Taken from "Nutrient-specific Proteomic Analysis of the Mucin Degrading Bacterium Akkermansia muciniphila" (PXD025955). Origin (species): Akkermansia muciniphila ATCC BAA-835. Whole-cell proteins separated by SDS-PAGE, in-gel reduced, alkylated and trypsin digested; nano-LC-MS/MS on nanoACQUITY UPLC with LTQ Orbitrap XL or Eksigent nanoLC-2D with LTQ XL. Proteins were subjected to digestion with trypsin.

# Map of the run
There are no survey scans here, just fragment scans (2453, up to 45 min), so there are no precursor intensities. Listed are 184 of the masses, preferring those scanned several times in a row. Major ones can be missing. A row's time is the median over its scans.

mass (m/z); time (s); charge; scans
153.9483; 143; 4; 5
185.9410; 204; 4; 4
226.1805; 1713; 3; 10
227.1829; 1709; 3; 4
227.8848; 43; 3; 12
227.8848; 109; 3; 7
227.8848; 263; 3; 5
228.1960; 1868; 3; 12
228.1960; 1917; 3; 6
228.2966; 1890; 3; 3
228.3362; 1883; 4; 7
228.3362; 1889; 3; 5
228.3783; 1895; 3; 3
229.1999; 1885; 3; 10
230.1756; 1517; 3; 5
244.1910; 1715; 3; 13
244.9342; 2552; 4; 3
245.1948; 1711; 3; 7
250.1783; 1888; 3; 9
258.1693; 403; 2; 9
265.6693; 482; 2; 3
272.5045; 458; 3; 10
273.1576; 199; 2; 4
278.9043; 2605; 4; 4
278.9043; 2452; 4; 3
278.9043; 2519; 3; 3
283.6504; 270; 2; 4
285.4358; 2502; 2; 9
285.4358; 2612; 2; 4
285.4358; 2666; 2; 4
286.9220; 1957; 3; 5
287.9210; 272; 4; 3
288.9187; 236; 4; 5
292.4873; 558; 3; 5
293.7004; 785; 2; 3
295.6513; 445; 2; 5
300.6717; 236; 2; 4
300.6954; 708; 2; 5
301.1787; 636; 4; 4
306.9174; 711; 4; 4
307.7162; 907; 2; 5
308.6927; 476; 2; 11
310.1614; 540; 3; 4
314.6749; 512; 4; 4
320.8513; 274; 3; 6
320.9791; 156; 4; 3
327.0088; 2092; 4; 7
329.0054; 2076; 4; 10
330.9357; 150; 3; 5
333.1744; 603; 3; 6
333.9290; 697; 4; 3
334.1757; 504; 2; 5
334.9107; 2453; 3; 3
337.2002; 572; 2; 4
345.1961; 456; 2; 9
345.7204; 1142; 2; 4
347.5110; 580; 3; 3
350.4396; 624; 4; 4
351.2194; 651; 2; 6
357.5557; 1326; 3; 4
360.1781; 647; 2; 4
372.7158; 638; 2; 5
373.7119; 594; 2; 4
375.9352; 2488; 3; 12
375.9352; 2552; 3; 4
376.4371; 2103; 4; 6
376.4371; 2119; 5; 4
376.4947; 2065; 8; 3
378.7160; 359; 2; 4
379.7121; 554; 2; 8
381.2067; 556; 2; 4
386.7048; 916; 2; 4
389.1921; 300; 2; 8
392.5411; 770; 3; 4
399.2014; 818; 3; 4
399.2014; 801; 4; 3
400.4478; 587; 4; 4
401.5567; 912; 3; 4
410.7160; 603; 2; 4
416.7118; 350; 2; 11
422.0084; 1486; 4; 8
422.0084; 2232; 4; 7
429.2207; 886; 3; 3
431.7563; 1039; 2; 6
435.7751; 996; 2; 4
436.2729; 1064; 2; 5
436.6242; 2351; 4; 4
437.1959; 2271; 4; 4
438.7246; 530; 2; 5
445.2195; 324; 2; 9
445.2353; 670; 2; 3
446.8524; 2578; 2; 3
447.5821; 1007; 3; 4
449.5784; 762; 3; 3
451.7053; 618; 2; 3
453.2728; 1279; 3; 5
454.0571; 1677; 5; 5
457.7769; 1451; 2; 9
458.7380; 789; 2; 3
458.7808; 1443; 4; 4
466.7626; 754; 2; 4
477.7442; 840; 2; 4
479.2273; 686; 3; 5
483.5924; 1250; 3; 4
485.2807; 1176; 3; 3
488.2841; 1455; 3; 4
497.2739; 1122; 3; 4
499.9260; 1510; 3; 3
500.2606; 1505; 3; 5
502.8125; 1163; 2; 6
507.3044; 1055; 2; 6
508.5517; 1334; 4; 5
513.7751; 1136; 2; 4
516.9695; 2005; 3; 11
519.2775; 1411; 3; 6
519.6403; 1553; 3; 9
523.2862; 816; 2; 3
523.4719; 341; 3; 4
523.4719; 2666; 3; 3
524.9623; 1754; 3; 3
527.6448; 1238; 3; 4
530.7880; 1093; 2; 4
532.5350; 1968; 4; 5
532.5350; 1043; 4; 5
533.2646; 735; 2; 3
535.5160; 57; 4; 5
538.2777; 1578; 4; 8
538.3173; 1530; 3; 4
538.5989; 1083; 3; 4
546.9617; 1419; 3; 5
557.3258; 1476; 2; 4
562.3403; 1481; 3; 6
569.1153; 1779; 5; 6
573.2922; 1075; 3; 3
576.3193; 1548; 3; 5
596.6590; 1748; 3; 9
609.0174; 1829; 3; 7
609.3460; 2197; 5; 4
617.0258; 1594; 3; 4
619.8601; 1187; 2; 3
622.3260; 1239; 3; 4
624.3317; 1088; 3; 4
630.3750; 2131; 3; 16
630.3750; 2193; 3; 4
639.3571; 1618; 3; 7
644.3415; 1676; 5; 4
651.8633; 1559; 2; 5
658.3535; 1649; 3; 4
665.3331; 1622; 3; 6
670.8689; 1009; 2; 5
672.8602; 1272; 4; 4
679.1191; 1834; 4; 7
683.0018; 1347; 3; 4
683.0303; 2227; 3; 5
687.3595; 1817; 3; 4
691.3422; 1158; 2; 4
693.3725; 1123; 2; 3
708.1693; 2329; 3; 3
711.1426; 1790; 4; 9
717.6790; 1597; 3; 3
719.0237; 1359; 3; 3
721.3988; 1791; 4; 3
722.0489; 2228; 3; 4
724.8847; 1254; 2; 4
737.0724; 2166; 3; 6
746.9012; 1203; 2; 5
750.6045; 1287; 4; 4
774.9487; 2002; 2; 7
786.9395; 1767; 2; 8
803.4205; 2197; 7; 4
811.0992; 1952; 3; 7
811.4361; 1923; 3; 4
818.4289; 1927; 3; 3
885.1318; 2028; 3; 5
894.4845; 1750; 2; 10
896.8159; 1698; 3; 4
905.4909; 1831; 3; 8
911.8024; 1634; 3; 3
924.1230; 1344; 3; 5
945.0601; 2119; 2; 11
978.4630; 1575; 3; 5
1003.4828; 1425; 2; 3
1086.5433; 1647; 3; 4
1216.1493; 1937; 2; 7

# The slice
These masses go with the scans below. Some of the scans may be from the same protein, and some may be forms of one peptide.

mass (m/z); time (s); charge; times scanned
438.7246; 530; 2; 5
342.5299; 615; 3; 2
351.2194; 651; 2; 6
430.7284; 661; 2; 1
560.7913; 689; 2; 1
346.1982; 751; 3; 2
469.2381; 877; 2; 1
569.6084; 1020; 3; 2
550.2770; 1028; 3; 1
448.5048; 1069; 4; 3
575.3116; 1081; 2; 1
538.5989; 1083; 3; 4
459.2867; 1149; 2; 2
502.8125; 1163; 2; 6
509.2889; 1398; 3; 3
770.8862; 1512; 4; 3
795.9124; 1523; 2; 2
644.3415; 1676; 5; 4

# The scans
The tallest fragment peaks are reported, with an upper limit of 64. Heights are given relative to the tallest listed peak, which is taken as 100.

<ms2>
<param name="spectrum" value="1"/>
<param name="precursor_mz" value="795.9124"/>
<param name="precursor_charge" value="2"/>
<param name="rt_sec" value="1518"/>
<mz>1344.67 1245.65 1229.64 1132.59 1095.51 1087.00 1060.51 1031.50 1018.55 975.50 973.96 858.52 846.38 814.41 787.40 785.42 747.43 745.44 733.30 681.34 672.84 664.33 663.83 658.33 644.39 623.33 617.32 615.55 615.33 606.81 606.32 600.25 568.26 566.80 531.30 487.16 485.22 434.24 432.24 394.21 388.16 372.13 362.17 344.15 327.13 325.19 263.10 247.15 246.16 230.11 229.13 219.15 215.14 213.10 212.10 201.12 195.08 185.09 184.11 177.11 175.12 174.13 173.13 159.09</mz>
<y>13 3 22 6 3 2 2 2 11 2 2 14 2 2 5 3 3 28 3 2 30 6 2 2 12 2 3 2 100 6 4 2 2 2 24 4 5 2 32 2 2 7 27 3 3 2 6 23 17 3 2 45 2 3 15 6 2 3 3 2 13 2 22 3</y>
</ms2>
What it could be:
  VFDPNC[+57.0215]LTIVWAR, confident
From: Alpha-glucan phosphorylase (Amuc_0235, B2UMC9)
Ions assigned:
y1: 175.12
y2: 246.16
y3: 432.24
y4: 531.30
y5: 644.39
y6: 745.44
y7: 858.52
y8: 1018.55
y9: 1132.59
y9^2+: 566.80
y10: 1229.64
y10^2+: 615.33
y11: 1344.67
y11^2+: 672.84
b2: 247.15
b3: 362.17
b6: 733.30
b7: 846.38
b9: 1060.51
y2-NH3: 229.13
y10-H2O^2+: 606.32
y10-NH3^2+: 606.81
y11-H2O^2+: 663.83
y11-NH3^2+: 664.33
a2: 219.15
precursor-NH3^2+: 787.40
internal PN-CO: 184.11
internal PN: 212.10
internal LT: 215.14
internal FD: 263.10
internal PNC[+57.0215]: 372.13
internal PNC[+57.0215]L: 485.22
internal DPNC[+57.0215]: 487.16
W immonium: 159.09

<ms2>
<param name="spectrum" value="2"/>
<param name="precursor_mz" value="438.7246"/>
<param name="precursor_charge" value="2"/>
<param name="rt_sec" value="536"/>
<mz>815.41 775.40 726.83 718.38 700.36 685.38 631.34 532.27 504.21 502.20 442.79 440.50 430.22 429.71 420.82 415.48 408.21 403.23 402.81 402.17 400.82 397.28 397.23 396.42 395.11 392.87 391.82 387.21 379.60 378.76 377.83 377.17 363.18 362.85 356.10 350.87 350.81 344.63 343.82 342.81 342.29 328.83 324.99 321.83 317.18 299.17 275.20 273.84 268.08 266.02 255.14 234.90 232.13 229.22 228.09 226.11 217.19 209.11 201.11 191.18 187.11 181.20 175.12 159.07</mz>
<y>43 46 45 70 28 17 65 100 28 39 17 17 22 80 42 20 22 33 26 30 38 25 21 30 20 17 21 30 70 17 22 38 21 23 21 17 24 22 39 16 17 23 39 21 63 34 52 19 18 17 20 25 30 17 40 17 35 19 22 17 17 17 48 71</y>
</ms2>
What it could be:
  TGSVEEVR, confident
From: Alpha-glucan phosphorylase (Amuc_0235, B2UMC9)
Ions assigned:
y1: 175.12
y3: 403.23
y4: 532.27
y5: 631.34
y6: 718.38
y7: 775.40
b2: 159.07
y6-H2O: 700.36

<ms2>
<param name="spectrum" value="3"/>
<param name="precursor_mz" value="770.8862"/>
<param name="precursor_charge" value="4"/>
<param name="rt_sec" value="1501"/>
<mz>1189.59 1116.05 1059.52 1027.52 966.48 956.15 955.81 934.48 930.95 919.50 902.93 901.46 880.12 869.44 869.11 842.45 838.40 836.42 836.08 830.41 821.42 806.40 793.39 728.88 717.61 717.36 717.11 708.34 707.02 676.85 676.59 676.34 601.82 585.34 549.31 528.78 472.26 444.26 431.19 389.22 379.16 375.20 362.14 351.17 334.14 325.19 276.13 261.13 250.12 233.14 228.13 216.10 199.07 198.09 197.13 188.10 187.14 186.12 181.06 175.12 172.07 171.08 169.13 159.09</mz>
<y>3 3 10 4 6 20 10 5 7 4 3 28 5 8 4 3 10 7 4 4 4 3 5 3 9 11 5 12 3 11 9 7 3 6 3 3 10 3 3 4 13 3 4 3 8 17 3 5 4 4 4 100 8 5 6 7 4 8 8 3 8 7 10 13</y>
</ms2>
What it could be:
  TNYPVQFIWAGKPYPM[+15.9949]DHGAIEIFNR, confident
From: Alpha-glucan phosphorylase (Amuc_0235, B2UMC9)
Ions assigned:
y1: 175.12
y4: 549.31
y8: 919.50
y9^2+: 528.78
y12^2+: 708.34
y14^2+: 838.40
y16^2+: 930.95
y17^2+: 966.48
y18^2+: 1059.52
y19^2+: 1116.05
y20^2+: 1189.59
y20^3+: 793.39
y21^3+: 836.08
y22^3+: 869.11
y23^3+: 901.46
y23^4+: 676.34
y24^3+: 955.81
y24^4+: 717.11
b2: 216.10
b3: 379.16
y14-CH4SO^2+: 806.40
y17-CH4SO^2+: 934.48
y18-CH4SO^2+: 1027.52
b2-H2O: 198.09
b2-NH3: 199.07
b3-NH3: 362.14
a2: 188.10
a3: 351.17
internal PV-CO: 169.13
internal GK: 186.12
internal PV: 197.13
internal VQ: 228.13
internal QF: 276.13
internal PVQ: 325.19
internal VQF: 375.20
internal QFI: 389.22
internal PVQF: 472.26
internal PVQFI: 585.34
W immonium: 159.09
y23^4+ 13C: 676.59
y23^4+ 13C2: 676.85
y24^4+ 13C: 717.36
y24^4+ 13C2: 717.61
y21^3+ 13C: 836.42
y22^3+ 13C: 869.44
y24^3+ 13C: 956.15

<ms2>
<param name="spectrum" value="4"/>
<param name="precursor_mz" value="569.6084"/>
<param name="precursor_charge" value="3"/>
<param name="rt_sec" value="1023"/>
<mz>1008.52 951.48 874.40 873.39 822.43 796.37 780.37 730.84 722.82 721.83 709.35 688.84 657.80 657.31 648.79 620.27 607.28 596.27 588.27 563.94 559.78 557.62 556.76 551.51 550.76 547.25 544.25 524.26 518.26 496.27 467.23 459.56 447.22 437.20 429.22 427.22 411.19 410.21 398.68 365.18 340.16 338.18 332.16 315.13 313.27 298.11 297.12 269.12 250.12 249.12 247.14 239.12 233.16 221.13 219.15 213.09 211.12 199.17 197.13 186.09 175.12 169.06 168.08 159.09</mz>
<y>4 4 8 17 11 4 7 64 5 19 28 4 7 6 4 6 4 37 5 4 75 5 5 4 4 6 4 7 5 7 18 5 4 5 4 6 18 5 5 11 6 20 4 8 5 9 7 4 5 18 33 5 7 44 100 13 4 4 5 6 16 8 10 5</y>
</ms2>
What it could be:
  FVFTTHTPEEAGNEK, probable
From: Alpha-glucan phosphorylase (Amuc_0235, B2UMC9)
Ions assigned:
y4: 447.22
y5: 518.26
y8: 873.39
y8^2+: 437.20
y12^2+: 657.31
y13^2+: 730.84
y14^2+: 780.37
b2: 247.14
y10-H2O^2+: 547.25
y12-NH3^2+: 648.79
y13-H2O^2+: 721.83
a2: 219.15
precursor-NH3^3+: 563.94
internal TTH: 340.16

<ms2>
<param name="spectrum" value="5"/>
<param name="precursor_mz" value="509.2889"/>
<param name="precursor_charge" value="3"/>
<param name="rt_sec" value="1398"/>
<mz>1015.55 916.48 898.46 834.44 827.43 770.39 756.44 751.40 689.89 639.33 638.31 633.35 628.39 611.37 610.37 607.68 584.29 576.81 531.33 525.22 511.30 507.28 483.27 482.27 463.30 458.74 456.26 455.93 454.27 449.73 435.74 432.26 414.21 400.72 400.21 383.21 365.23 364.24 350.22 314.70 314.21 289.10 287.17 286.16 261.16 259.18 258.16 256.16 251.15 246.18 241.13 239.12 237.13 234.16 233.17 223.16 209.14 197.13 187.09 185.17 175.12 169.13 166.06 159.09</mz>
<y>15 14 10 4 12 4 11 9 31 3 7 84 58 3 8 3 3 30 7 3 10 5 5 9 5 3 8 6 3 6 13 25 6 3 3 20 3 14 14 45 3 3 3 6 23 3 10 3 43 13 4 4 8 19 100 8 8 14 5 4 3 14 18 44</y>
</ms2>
What it could be:
  FLIHVC[+57.0215]GAPVWVK, probable
From: Alpha-glucan phosphorylase (Amuc_0235, B2UMC9)
Ions assigned:
y2: 246.18
y3: 432.26
y4: 531.33
y5: 628.39
y5^2+: 314.70
y6^2+: 350.22
y7: 756.44
y8: 916.48
y8^2+: 458.74
y9: 1015.55
y10^2+: 576.81
y11^2+: 633.35
y12^2+: 689.89
b2: 261.16
b4: 511.30
b5: 610.37
b7: 827.43
b7^2+: 414.21
b8: 898.46
b8^2+: 449.73
y5-NH3: 611.37
a2: 233.17
internal PV-CO: 169.13
internal PV: 197.13
internal HV-CO: 209.14
internal IH-CO: 223.16
internal HV: 237.13
internal IH: 251.15
internal VW-CO: 258.16
internal VW: 286.16
internal LIH: 364.24
internal PVW: 383.21
internal LIHV: 463.30
internal PVWV: 482.27
W immonium: 159.09

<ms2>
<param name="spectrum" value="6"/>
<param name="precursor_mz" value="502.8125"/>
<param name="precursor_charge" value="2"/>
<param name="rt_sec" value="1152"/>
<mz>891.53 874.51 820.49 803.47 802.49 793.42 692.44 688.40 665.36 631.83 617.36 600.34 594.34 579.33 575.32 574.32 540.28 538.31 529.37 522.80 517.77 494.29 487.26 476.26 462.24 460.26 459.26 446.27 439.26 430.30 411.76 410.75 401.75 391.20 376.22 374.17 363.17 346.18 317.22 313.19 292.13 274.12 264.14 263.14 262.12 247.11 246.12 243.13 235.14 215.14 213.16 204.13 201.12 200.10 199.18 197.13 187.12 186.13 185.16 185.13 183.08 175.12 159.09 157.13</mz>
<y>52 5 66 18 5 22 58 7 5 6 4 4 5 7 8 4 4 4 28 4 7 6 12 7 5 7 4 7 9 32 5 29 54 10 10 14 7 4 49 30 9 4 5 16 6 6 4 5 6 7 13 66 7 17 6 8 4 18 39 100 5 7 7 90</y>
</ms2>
What it could be:
  IAQYVLLGK, confident
From: Alpha-glucan phosphorylase (Amuc_0235, B2UMC9)
Ions assigned:
y2: 204.13
y3: 317.22
y4: 430.30
y5: 529.37
y6: 692.44
y7: 820.49
y7^2+: 410.75
y8: 891.53
y8^2+: 446.27
b2: 185.13
b3: 313.19
b4: 476.26
b5: 575.32
b6: 688.40
y7-NH3: 803.47
y8-NH3: 874.51
a2: 157.13
precursor-NH3^2+: 494.29
internal AQ: 200.10
internal VL: 213.16
internal YV-CO: 235.14
internal YV: 263.14
internal QY-CO: 264.14
internal QY: 292.13
internal AQY: 363.17
internal YVL: 376.22
internal QYV: 391.20

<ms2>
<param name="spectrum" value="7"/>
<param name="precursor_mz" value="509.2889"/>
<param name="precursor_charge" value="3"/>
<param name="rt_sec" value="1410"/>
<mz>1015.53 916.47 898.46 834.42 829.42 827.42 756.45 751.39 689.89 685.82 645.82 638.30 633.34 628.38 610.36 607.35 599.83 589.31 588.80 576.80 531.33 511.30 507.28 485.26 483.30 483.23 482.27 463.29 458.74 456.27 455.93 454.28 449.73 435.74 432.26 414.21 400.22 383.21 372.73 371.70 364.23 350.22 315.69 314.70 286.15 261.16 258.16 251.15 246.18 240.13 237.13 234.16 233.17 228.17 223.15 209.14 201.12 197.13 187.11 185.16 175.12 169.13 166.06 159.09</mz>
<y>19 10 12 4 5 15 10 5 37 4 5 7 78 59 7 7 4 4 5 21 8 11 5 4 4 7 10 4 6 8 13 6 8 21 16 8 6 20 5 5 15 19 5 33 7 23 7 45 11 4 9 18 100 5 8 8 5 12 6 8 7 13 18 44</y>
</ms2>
The same precursor as scan 5 and at about the same time. Shared peaks include scan 5's y6^2+, y7, y8, y8^2+, y9, y10^2+, y11^2+ and y12^2+.
What it could be:
  FLIHVC[+57.0215]GAPVWVK, probable
From: Alpha-glucan phosphorylase (Amuc_0235, B2UMC9)
Ions assigned:
y2: 246.18
y3: 432.26
y4: 531.33
y5: 628.38
y5^2+: 314.70
y6^2+: 350.22
y7: 756.45
y8: 916.47
y8^2+: 458.74
y9: 1015.53
y10^2+: 576.80
y11^2+: 633.34
y12^2+: 689.89
b2: 261.16
b4: 511.30
b5: 610.36
b7: 827.42
b7^2+: 414.21
b8: 898.46
b8^2+: 449.73
a2: 233.17
internal PV-CO: 169.13
internal PV: 197.13
internal HV-CO: 209.14
internal IH-CO: 223.15
internal HV: 237.13
internal IH: 251.15
internal VW-CO: 258.16
internal VW: 286.15
internal LIH: 364.23
internal PVW: 383.21
W immonium: 159.09

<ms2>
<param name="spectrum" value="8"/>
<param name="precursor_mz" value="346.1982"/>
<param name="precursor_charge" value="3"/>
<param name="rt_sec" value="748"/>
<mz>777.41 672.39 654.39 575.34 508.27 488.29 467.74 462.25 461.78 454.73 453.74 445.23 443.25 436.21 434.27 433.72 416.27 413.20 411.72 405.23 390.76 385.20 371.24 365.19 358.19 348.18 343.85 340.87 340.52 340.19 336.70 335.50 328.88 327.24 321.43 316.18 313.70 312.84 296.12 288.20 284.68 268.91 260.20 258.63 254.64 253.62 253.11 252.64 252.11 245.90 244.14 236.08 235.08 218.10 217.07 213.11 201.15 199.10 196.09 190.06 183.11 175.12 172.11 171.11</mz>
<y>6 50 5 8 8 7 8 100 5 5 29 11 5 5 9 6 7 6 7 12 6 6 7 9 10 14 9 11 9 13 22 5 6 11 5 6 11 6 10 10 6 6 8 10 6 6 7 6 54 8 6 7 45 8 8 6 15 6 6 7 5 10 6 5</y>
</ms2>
What it could be:
  INHPSEVLK, unlikely
From: 30S ribosomal protein S1 (Amuc_0247, B2UME1), if the peptide is right
Ions assigned:
y2: 260.20
y5: 575.34
y6: 672.39
y6^2+: 336.70
y7^2+: 405.23
b3: 365.19
b4: 462.25
y6-H2O: 654.39
y8-NH3^2+: 453.74
precursor-H2O^3+: 340.19
precursor-NH3^3+: 340.52
internal PSEV: 413.20

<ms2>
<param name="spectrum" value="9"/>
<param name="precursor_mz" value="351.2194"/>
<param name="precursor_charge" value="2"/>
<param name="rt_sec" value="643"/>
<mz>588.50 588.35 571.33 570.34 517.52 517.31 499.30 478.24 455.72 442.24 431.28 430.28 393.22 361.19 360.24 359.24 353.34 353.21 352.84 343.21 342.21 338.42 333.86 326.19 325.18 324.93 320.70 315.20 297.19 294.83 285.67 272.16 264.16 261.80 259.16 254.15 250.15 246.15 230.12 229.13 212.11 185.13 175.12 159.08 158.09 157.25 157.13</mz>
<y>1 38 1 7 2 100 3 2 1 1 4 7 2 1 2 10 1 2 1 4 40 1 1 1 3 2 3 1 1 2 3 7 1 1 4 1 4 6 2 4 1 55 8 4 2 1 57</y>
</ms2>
What it could be: no confident match

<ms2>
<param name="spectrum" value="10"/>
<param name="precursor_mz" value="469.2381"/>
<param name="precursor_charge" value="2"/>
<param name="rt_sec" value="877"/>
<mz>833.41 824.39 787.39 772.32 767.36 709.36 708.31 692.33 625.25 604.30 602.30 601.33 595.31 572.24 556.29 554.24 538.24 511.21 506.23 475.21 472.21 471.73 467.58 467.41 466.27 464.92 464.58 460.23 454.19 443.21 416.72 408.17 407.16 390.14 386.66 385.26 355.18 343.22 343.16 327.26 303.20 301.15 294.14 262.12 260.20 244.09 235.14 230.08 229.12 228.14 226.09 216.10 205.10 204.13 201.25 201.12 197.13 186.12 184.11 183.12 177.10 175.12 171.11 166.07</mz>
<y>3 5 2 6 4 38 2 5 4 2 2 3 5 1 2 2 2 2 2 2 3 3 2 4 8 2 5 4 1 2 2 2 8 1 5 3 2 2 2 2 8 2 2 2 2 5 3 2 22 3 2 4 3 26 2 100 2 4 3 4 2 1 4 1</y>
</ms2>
What it could be:
  DLNEYVGK, probable
From: 30S ribosomal protein S1 (Amuc_0247, B2UME1)
Ions assigned:
y2: 204.13
y3: 303.20
y4: 466.27
y5: 595.31
y6: 709.36
y6^2+: 355.18
b2: 229.12
b3: 343.16
b4: 472.21
y2-H2O: 186.12
y6-NH3: 692.33
b4-H2O: 454.19
a2: 201.12
precursor-H2O^2+: 460.23
internal NE-CO: 216.10
internal LN: 228.14
internal NE: 244.09
internal NEY: 407.16
internal NEYV: 506.23

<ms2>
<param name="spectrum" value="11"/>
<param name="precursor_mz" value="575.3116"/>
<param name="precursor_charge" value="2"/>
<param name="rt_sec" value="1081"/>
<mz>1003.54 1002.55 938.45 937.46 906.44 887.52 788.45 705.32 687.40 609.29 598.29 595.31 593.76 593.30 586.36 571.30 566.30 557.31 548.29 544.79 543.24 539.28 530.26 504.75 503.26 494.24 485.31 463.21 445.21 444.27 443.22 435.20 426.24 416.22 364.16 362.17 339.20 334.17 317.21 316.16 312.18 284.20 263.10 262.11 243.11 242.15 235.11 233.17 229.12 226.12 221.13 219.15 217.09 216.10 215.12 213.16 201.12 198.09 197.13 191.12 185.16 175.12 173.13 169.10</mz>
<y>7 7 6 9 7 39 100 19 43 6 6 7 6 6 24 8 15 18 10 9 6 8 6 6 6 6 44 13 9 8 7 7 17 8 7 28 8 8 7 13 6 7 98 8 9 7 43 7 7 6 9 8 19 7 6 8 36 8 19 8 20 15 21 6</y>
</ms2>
What it could be:
  FDVTTTPAGLK, confident
From: Lysine--tRNA ligase (lysS, B2UQ97)
Ions assigned:
y3: 317.21
y5: 485.31
y6: 586.36
y7: 687.40
y8: 788.45
y9: 887.52
y9^2+: 444.27
y10: 1002.55
b2: 263.10
b3: 362.17
b4-H2O: 445.21
a2: 235.11
a3: 334.17
precursor-H2O^2+: 566.30
internal PAG: 226.12
internal AGL: 242.15
internal PAGL: 339.20
y10 13C: 1003.54

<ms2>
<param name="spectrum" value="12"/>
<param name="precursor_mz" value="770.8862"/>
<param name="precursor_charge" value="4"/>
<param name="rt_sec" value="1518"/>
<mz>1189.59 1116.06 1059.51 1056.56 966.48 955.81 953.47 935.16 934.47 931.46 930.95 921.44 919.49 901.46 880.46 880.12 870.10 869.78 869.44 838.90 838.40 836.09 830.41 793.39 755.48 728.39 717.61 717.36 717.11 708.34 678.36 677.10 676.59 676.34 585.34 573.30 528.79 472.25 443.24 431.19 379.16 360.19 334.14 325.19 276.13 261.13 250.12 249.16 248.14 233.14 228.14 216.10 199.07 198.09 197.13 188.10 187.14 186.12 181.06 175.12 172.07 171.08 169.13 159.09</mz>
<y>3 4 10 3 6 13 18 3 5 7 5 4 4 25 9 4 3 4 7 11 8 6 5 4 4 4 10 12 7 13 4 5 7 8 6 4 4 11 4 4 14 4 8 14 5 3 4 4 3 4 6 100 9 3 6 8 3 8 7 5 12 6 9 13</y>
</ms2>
The same precursor as scan 3 and at about the same time. Recurring here: scan 3's y19^2+, y20^2+, y20^3+, y21^3+, y23^3+, y23^4+, y24^3+ and y24^4+.
What it could be:
  TNYPVQFIWAGKPYPM[+15.9949]DHGAIEIFNR, confident
From: Alpha-glucan phosphorylase (Amuc_0235, B2UMC9)
Ions assigned:
y1: 175.12
y5: 678.36
y8: 919.49
y9: 1056.56
y9^2+: 528.79
y12^2+: 708.34
y14^2+: 838.40
y16^2+: 930.95
y17^2+: 966.48
y18^2+: 1059.51
y19^2+: 1116.06
y20^2+: 1189.59
y20^3+: 793.39
y21^3+: 836.09
y23^3+: 901.46
y23^4+: 676.34
y24^3+: 955.81
y24^4+: 717.11
b2: 216.10
b3: 379.16
b24^3+: 931.46
y17-CH4SO^2+: 934.47
b2-H2O: 198.09
b2-NH3: 199.07
a2: 188.10
internal PV-CO: 169.13
internal GK: 186.12
internal PV: 197.13
internal VQ: 228.14
internal QF-CO: 248.14
internal QF: 276.13
internal PVQ: 325.19
internal YPV: 360.19
internal WAGK: 443.24
internal PVQF: 472.25
internal PVQFI: 585.34
W immonium: 159.09
y23^4+ 13C: 676.59
y24^4+ 13C: 717.36
y24^4+ 13C2: 717.61
y14^2+ 13C: 838.90

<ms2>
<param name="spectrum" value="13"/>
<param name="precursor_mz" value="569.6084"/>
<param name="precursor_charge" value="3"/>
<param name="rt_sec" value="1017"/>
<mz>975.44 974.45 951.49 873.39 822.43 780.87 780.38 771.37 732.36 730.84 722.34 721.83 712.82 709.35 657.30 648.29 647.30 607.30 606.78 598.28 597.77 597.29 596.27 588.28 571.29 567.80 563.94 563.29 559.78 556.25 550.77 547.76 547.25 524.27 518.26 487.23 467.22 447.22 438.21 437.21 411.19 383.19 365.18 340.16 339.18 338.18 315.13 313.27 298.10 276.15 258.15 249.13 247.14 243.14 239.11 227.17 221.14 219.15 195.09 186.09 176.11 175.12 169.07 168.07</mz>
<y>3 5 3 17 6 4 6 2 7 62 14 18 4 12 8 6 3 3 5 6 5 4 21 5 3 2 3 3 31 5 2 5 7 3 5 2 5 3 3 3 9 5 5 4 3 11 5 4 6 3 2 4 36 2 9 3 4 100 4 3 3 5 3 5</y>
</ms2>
The same precursor as scan 4 and at about the same time. The peaks in common include scan 4's b2, y4, y5, y8, y8^2+, y12^2+, y13^2+ and y14^2+.
What it could be:
  FVFTTHTPEEAGNEK, confident
From: Alpha-glucan phosphorylase (Amuc_0235, B2UMC9)
Ions assigned:
y2: 276.15
y4: 447.22
y5: 518.26
y6: 647.30
y8: 873.39
y8^2+: 437.21
y9: 974.45
y10^2+: 556.25
y11^2+: 606.78
y12^2+: 657.30
y13^2+: 730.84
y14^2+: 780.38
b2: 247.14
y2-H2O: 258.15
y10-H2O^2+: 547.25
y11-H2O^2+: 597.77
y12-H2O^2+: 648.29
y13-H2O^2+: 721.83
y13-NH3^2+: 722.34
y14-H2O^2+: 771.37
a2: 219.15
internal TH: 239.11
internal TTH: 340.16
internal FTTH: 487.23

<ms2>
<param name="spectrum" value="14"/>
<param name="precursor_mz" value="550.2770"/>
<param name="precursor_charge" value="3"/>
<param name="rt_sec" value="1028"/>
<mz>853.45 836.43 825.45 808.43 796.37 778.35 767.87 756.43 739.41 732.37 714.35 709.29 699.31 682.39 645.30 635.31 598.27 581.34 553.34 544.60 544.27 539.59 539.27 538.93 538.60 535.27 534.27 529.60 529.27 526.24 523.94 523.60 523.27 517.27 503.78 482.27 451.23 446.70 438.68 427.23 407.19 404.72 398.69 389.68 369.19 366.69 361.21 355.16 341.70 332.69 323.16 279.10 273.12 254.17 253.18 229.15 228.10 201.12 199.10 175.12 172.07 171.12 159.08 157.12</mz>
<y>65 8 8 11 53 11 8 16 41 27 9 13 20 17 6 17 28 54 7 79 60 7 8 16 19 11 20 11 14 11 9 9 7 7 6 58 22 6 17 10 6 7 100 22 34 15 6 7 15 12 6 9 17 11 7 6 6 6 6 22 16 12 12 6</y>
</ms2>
What it could be:
  RPDLVTGNPTM[+15.9949]FER, confident
From: Alpha-glucan phosphorylase (Amuc_0235, B2UMC9)
Ions assigned:
y1: 175.12
y3: 451.23
y4: 598.27
y5: 699.31
y6: 796.37
y6^2+: 398.69
b2: 254.17
b3: 369.19
b4: 482.27
b5: 581.34
b6: 682.39
b6^2+: 341.70
b7: 739.41
b8: 853.45
b8^2+: 427.23
y4-CH4SO: 534.27
y5-CH4SO: 635.31
y6-CH4SO: 732.37
y6-H2O: 778.35
y6-CH4SO^2+: 366.69
y6-H2O^2+: 389.68
y7-H2O^2+: 446.70
y9-NH3^2+: 526.24
b6-H2O^2+: 332.69
b7-H2O^2+: 361.21
b8-NH3: 836.43
b10-H2O^2+: 517.27
a5: 553.34
a8: 825.45
precursor-H2O^3+: 544.27
precursor-NH3^3+: 544.60
internal GN: 172.07
internal VT: 201.12
internal TGN: 273.12

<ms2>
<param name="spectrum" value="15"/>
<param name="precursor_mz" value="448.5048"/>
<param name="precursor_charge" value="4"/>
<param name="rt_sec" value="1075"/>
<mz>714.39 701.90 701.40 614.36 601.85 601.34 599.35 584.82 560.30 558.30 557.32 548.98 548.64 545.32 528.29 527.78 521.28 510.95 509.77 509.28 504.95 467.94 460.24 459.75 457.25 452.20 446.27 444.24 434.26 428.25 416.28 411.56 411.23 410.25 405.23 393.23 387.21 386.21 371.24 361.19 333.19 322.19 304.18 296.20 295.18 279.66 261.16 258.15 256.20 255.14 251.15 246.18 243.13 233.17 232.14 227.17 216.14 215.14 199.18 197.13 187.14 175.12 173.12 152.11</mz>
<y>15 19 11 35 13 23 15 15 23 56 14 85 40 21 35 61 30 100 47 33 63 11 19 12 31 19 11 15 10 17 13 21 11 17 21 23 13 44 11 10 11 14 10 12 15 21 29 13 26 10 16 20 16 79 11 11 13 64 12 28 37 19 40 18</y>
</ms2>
What it could be:
  FLETVKEGDKVEGIVK, possible
  FLETVKEGDKVEGLVK, possible
Mass alone cannot separate the I and L versions.
From: 30S ribosomal protein S1 (Amuc_0247, B2UME1)
Ions assigned (best match):
y2: 246.18
y4: 416.28
y5: 545.32
y11^2+: 601.34
y12^3+: 434.26
y13^2+: 701.40
y13^3+: 467.94
y14^3+: 510.95
y15^3+: 548.64
b2: 261.16
b15^3+: 548.98
y10-H2O^2+: 528.29
a2: 233.17
precursor-NH3^4+: 444.24

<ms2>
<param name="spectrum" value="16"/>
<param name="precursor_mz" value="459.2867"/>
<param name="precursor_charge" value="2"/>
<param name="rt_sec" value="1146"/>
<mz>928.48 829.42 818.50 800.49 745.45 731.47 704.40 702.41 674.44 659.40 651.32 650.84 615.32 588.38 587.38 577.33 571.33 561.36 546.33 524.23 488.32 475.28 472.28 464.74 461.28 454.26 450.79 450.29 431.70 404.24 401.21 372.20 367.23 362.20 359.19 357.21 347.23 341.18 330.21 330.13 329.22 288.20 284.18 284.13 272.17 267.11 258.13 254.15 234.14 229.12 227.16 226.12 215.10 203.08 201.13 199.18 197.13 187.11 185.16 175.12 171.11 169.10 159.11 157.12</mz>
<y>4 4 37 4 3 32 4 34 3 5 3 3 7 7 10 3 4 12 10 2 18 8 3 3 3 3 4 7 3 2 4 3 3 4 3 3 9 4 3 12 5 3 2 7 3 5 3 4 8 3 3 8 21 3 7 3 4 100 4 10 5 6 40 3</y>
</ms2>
What it could be:
  VSGLTILSK, confident
From: Lysine--tRNA ligase (lysS, B2UQ97)
Ions assigned:
y2: 234.14
y3: 347.23
y5: 561.36
y6: 674.44
y7: 731.47
y8: 818.50
b2: 187.11
b4: 357.21
y3-H2O: 329.22
y3-NH3: 330.21
y8-H2O: 800.49
b2-H2O: 169.10
b3-H2O: 226.12
a2: 159.11
precursor-H2O^2+: 450.29
internal GL: 171.11
internal LS: 201.13
internal SGLT: 359.19

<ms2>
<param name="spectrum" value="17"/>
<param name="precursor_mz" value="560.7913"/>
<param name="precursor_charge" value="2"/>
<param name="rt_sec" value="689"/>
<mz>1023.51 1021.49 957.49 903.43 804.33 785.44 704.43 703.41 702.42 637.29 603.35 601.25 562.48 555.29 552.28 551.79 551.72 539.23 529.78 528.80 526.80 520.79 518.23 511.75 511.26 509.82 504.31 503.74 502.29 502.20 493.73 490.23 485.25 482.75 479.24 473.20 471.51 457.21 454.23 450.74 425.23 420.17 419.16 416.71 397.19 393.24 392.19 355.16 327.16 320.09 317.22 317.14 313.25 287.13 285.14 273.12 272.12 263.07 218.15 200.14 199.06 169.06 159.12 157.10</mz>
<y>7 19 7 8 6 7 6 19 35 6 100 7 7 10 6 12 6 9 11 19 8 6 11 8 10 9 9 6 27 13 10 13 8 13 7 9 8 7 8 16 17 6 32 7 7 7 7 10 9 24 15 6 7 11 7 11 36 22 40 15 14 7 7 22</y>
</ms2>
What it could be:
  VGDM[+15.9949]VTGQVAK, confident
From: 30S ribosomal protein S1 (Amuc_0247, B2UME1)
Ions assigned:
y2: 218.15
y3: 317.22
y5: 502.29
y6: 603.35
y7: 702.42
y8^2+: 425.23
y9^2+: 482.75
y10: 1021.49
y10^2+: 511.26
b2: 157.10
b3: 272.12
b4: 419.16
b5: 518.23
b9: 903.43
y2-H2O: 200.14
y8-NH3^2+: 416.71
y9-CH4SO^2+: 450.74
b4-CH4SO: 355.16
precursor-H2O^2+: 551.79
precursor-NH3^2+: 552.28
internal DM[+15.9949]: 263.07
internal TGQ: 287.13
internal GDM[+15.9949]: 320.09

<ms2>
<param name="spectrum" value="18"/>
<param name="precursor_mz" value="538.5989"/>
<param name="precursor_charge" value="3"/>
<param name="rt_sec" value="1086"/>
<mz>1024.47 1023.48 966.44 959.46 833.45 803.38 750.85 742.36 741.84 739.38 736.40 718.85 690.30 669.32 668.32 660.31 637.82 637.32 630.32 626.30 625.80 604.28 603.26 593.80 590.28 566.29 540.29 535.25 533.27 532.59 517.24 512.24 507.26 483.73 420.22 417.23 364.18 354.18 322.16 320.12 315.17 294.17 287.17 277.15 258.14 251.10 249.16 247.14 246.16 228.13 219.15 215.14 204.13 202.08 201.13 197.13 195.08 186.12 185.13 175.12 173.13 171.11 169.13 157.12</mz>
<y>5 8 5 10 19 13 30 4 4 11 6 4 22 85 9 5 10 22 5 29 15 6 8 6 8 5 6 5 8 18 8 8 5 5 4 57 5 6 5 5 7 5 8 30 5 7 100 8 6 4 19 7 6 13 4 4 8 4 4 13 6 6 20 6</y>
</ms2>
What it could be:
  IYSGGLGYLSGSHM[+15.9949]R, confident
From: Alpha-glucan phosphorylase (Amuc_0235, B2UMC9)
Ions assigned:
y1: 175.12
y2: 322.16
y5: 603.26
y6: 690.30
y7: 803.38
y8: 966.44
y8^2+: 483.73
y9: 1023.48
y9^2+: 512.24
y12^2+: 625.80
y13^2+: 669.32
y14^2+: 750.85
b2: 277.15
b3: 364.18
y6-CH4SO: 626.30
y7-CH4SO: 739.38
y9-CH4SO: 959.46
y12-CH4SO^2+: 593.80
y13-H2O^2+: 660.31
y14-CH4SO^2+: 718.85
y14-H2O^2+: 741.84
b7-H2O: 630.32
b13-H2O^2+: 637.82
a2: 249.16
precursor-H2O^3+: 532.59
internal GL: 171.11
internal SGG: 202.08
internal GGL: 228.13
internal YS: 251.10
internal LSG: 258.14
internal SGGL: 315.17

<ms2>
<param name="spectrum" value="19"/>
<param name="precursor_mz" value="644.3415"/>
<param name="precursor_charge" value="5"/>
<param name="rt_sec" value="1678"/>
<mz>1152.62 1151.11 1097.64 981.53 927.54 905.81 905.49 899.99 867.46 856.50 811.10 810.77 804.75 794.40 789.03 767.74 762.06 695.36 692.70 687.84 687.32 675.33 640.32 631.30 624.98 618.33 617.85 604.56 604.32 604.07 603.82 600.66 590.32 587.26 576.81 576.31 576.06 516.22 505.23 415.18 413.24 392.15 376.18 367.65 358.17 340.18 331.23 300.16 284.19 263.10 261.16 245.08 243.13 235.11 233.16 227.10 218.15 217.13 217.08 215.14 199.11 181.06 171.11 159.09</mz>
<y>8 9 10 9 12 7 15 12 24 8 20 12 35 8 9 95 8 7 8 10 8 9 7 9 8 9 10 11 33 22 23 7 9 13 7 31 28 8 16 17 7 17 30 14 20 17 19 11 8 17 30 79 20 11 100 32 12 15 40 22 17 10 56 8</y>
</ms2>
What it could be:
  LFDELGIEPEIYHLNEAHGLAAAFHVLAK, confident
From: Alpha-glucan phosphorylase (Amuc_0235, B2UMC9)
Ions assigned:
y2: 218.15
y3: 331.23
y8: 856.50
y9: 927.54
y11: 1097.64
y12^2+: 617.85
y17^2+: 899.99
y18^2+: 981.53
y21^2+: 1151.11
y21^3+: 767.74
y22^3+: 810.77
y24^3+: 867.46
b2: 261.16
b3: 376.18
b4: 505.23
b6: 675.33
a2: 233.16
internal IEP: 340.18
internal FDE: 392.15
internal ELGI: 413.24
y22^3+ 13C: 811.10

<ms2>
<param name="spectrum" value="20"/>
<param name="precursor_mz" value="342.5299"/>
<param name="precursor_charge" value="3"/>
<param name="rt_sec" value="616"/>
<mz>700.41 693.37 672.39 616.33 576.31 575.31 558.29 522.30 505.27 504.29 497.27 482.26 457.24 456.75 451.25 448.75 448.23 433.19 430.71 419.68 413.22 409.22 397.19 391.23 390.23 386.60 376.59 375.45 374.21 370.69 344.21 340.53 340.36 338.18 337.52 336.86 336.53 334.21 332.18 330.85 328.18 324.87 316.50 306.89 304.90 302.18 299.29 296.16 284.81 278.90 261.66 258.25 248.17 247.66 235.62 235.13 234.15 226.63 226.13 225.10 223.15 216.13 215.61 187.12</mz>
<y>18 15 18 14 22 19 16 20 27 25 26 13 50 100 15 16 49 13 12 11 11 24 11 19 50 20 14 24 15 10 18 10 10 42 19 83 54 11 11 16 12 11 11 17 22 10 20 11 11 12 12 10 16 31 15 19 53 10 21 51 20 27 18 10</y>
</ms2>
What it could be:
  LSHIANGVSK, confident
From: Alpha-glucan phosphorylase (Amuc_0235, B2UMC9)
Ions assigned:
y2: 234.15
y4: 390.23
y5: 504.29
y6: 575.31
y9^2+: 456.75
b3: 338.18
b5: 522.30
b5^2+: 261.66
b7: 693.37
y2-H2O: 216.13
y6-NH3: 558.29
y9-NH3^2+: 448.23
precursor-H2O^3+: 336.53
precursor-NH3^3+: 336.86

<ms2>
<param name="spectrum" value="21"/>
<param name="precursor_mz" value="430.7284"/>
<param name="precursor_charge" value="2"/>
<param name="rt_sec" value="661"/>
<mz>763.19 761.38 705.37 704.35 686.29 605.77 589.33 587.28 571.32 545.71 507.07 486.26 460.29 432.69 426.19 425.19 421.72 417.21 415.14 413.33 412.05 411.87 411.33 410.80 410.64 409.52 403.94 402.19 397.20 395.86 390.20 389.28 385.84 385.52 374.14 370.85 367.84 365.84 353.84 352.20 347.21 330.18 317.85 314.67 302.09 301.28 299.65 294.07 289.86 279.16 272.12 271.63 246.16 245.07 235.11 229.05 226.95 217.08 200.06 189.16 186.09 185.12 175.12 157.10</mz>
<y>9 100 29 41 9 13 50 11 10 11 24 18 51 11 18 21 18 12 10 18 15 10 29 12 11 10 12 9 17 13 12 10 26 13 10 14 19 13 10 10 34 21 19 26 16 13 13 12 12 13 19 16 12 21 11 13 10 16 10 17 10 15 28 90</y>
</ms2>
What it could be:
  VGDEITAR, confident
From: 30S ribosomal protein S1 (Amuc_0247, B2UME1)
Ions assigned:
y1: 175.12
y2: 246.16
y3: 347.21
y4: 460.29
y5: 589.33
y6: 704.35
y7: 761.38
b2: 157.10
b3: 272.12
y3-NH3: 330.18
y5-H2O: 571.32
precursor-H2O^2+: 421.72

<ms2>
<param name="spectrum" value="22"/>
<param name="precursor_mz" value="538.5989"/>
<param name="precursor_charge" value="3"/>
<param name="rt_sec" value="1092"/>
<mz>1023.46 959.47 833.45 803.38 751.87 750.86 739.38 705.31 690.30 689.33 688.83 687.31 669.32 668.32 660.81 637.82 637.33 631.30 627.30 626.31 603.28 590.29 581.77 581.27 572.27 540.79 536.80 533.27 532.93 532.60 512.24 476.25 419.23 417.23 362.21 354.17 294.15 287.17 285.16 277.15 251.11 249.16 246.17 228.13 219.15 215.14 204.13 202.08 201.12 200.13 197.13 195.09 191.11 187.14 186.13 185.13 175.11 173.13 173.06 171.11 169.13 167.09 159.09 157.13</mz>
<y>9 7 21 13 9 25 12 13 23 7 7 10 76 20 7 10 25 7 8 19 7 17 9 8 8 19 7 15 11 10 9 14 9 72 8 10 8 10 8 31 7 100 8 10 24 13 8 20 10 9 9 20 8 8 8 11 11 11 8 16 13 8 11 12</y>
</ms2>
The same precursor as scan 18 and at about the same time. Shared peaks include that scan's b2, y5, y6, y7, y9, y9^2+, y13^2+ and y14^2+.
What it could be:
  IYSGGLGYLSGSHM[+15.9949]R, probable
From: Alpha-glucan phosphorylase (Amuc_0235, B2UMC9)
Ions assigned:
y5: 603.28
y6: 690.30
y7: 803.38
y9: 1023.46
y9^2+: 512.24
y13^2+: 669.32
y14^2+: 750.86
b2: 277.15
y6-CH4SO: 626.31
y9-CH4SO: 959.47
y13-CH4SO^2+: 637.33
y13-NH3^2+: 660.81
b13-H2O^2+: 637.82
a2: 249.16
precursor-NH3^3+: 532.93
internal GGLG: 285.16

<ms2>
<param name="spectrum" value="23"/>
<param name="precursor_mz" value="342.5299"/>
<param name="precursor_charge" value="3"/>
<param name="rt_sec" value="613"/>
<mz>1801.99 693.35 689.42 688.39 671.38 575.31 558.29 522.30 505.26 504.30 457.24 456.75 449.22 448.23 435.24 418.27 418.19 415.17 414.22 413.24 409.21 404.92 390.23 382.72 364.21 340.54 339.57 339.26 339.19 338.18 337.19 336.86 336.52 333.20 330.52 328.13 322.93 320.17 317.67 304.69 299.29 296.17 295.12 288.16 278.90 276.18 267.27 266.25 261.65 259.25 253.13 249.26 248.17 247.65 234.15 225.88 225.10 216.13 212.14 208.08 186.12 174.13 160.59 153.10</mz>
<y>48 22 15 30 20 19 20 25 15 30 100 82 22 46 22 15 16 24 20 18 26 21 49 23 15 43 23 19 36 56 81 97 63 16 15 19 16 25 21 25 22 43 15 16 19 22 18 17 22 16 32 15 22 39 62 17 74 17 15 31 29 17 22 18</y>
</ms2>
Same precursor as scan 20 and at about the same time. Recurring here: scan 20's b3, b5, b5^2+, b7, y2, y4, y6 and y9^2+.
What it could be:
  LSHIANGVSK, confident
From: Alpha-glucan phosphorylase (Amuc_0235, B2UMC9)
Ions assigned:
y2: 234.15
y4: 390.23
y6: 575.31
y6^2+: 288.16
y7: 688.39
y8^2+: 413.24
y9^2+: 456.75
b3: 338.18
b5: 522.30
b5^2+: 261.65
b7: 693.35
y2-H2O: 216.13
y6-NH3: 558.29
y7-NH3: 671.38
y9-NH3^2+: 448.23
b3-H2O: 320.17
b3-H2O^2+: 160.59
b5-H2O: 504.30
precursor-H2O^3+: 336.52
precursor-NH3^3+: 336.86
internal SHIA: 409.21

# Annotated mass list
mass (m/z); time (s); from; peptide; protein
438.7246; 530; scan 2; TGSVEEVR; Alpha-glucan phosphorylase (B2UMC9)
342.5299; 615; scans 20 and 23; LSHIANGVSK; Alpha-glucan phosphorylase (B2UMC9)
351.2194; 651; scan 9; unknown; -
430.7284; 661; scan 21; VGDEITAR; 30S ribosomal protein S1 (B2UME1)
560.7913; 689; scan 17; VGDM[+15.9949]VTGQVAK; 30S ribosomal protein S1 (B2UME1)
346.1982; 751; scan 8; INHPSEVLK (only a guess); 30S ribosomal protein S1 (B2UME1), if the peptide is right
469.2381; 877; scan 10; DLNEYVGK; 30S ribosomal protein S1 (B2UME1)
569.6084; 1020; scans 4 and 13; FVFTTHTPEEAGNEK; Alpha-glucan phosphorylase (B2UMC9)
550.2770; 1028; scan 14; RPDLVTGNPTM[+15.9949]FER; Alpha-glucan phosphorylase (B2UMC9)
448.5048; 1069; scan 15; FLETVKEGDKVEGIVK (I or L uncertain); 30S ribosomal protein S1 (B2UME1)
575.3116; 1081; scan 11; FDVTTTPAGLK; lysS
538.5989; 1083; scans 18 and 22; IYSGGLGYLSGSHM[+15.9949]R; Alpha-glucan phosphorylase (B2UMC9)
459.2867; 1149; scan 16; VSGLTILSK; lysS
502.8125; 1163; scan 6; IAQYVLLGK; Alpha-glucan phosphorylase (B2UMC9)
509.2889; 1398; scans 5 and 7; FLIHVC[+57.0215]GAPVWVK; Alpha-glucan phosphorylase (B2UMC9)
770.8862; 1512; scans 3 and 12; TNYPVQFIWAGKPYPM[+15.9949]DHGAIEIFNR; Alpha-glucan phosphorylase (B2UMC9)
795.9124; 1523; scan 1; VFDPNC[+57.0215]LTIVWAR; Alpha-glucan phosphorylase (B2UMC9)
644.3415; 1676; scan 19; LFDELGIEPEIYHLNEAHGLAAAFHVLAK; Alpha-glucan phosphorylase (B2UMC9)

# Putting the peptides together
- Scans 1, 2, 3, 4, 5, 6, 7, 12, 13, 14, 18, 19, 20, 22 and 23: 10 peptides of Alpha-glucan phosphorylase (Amuc_0235, B2UMC9). These scans cover residues 39-53, 103-115, 159-167, 172-208, 211-225, 265-274, 344-356, 363-376 and 381-406 of its 554 residues.
- Scans 10, 15, 17 and 21: 4 peptides of 30S ribosomal protein S1 (Amuc_0247, B2UME1). These scans cover residues 137-144, 179-194, 444-454 and 491-498 of its 562 residues. Scan 8 may belong here too.
- Scans 11 and 16: 2 peptides of Lysine--tRNA ligase (lysS, B2UQ97). These scans cover residues 39-49 and 129-137 of its 493 residues.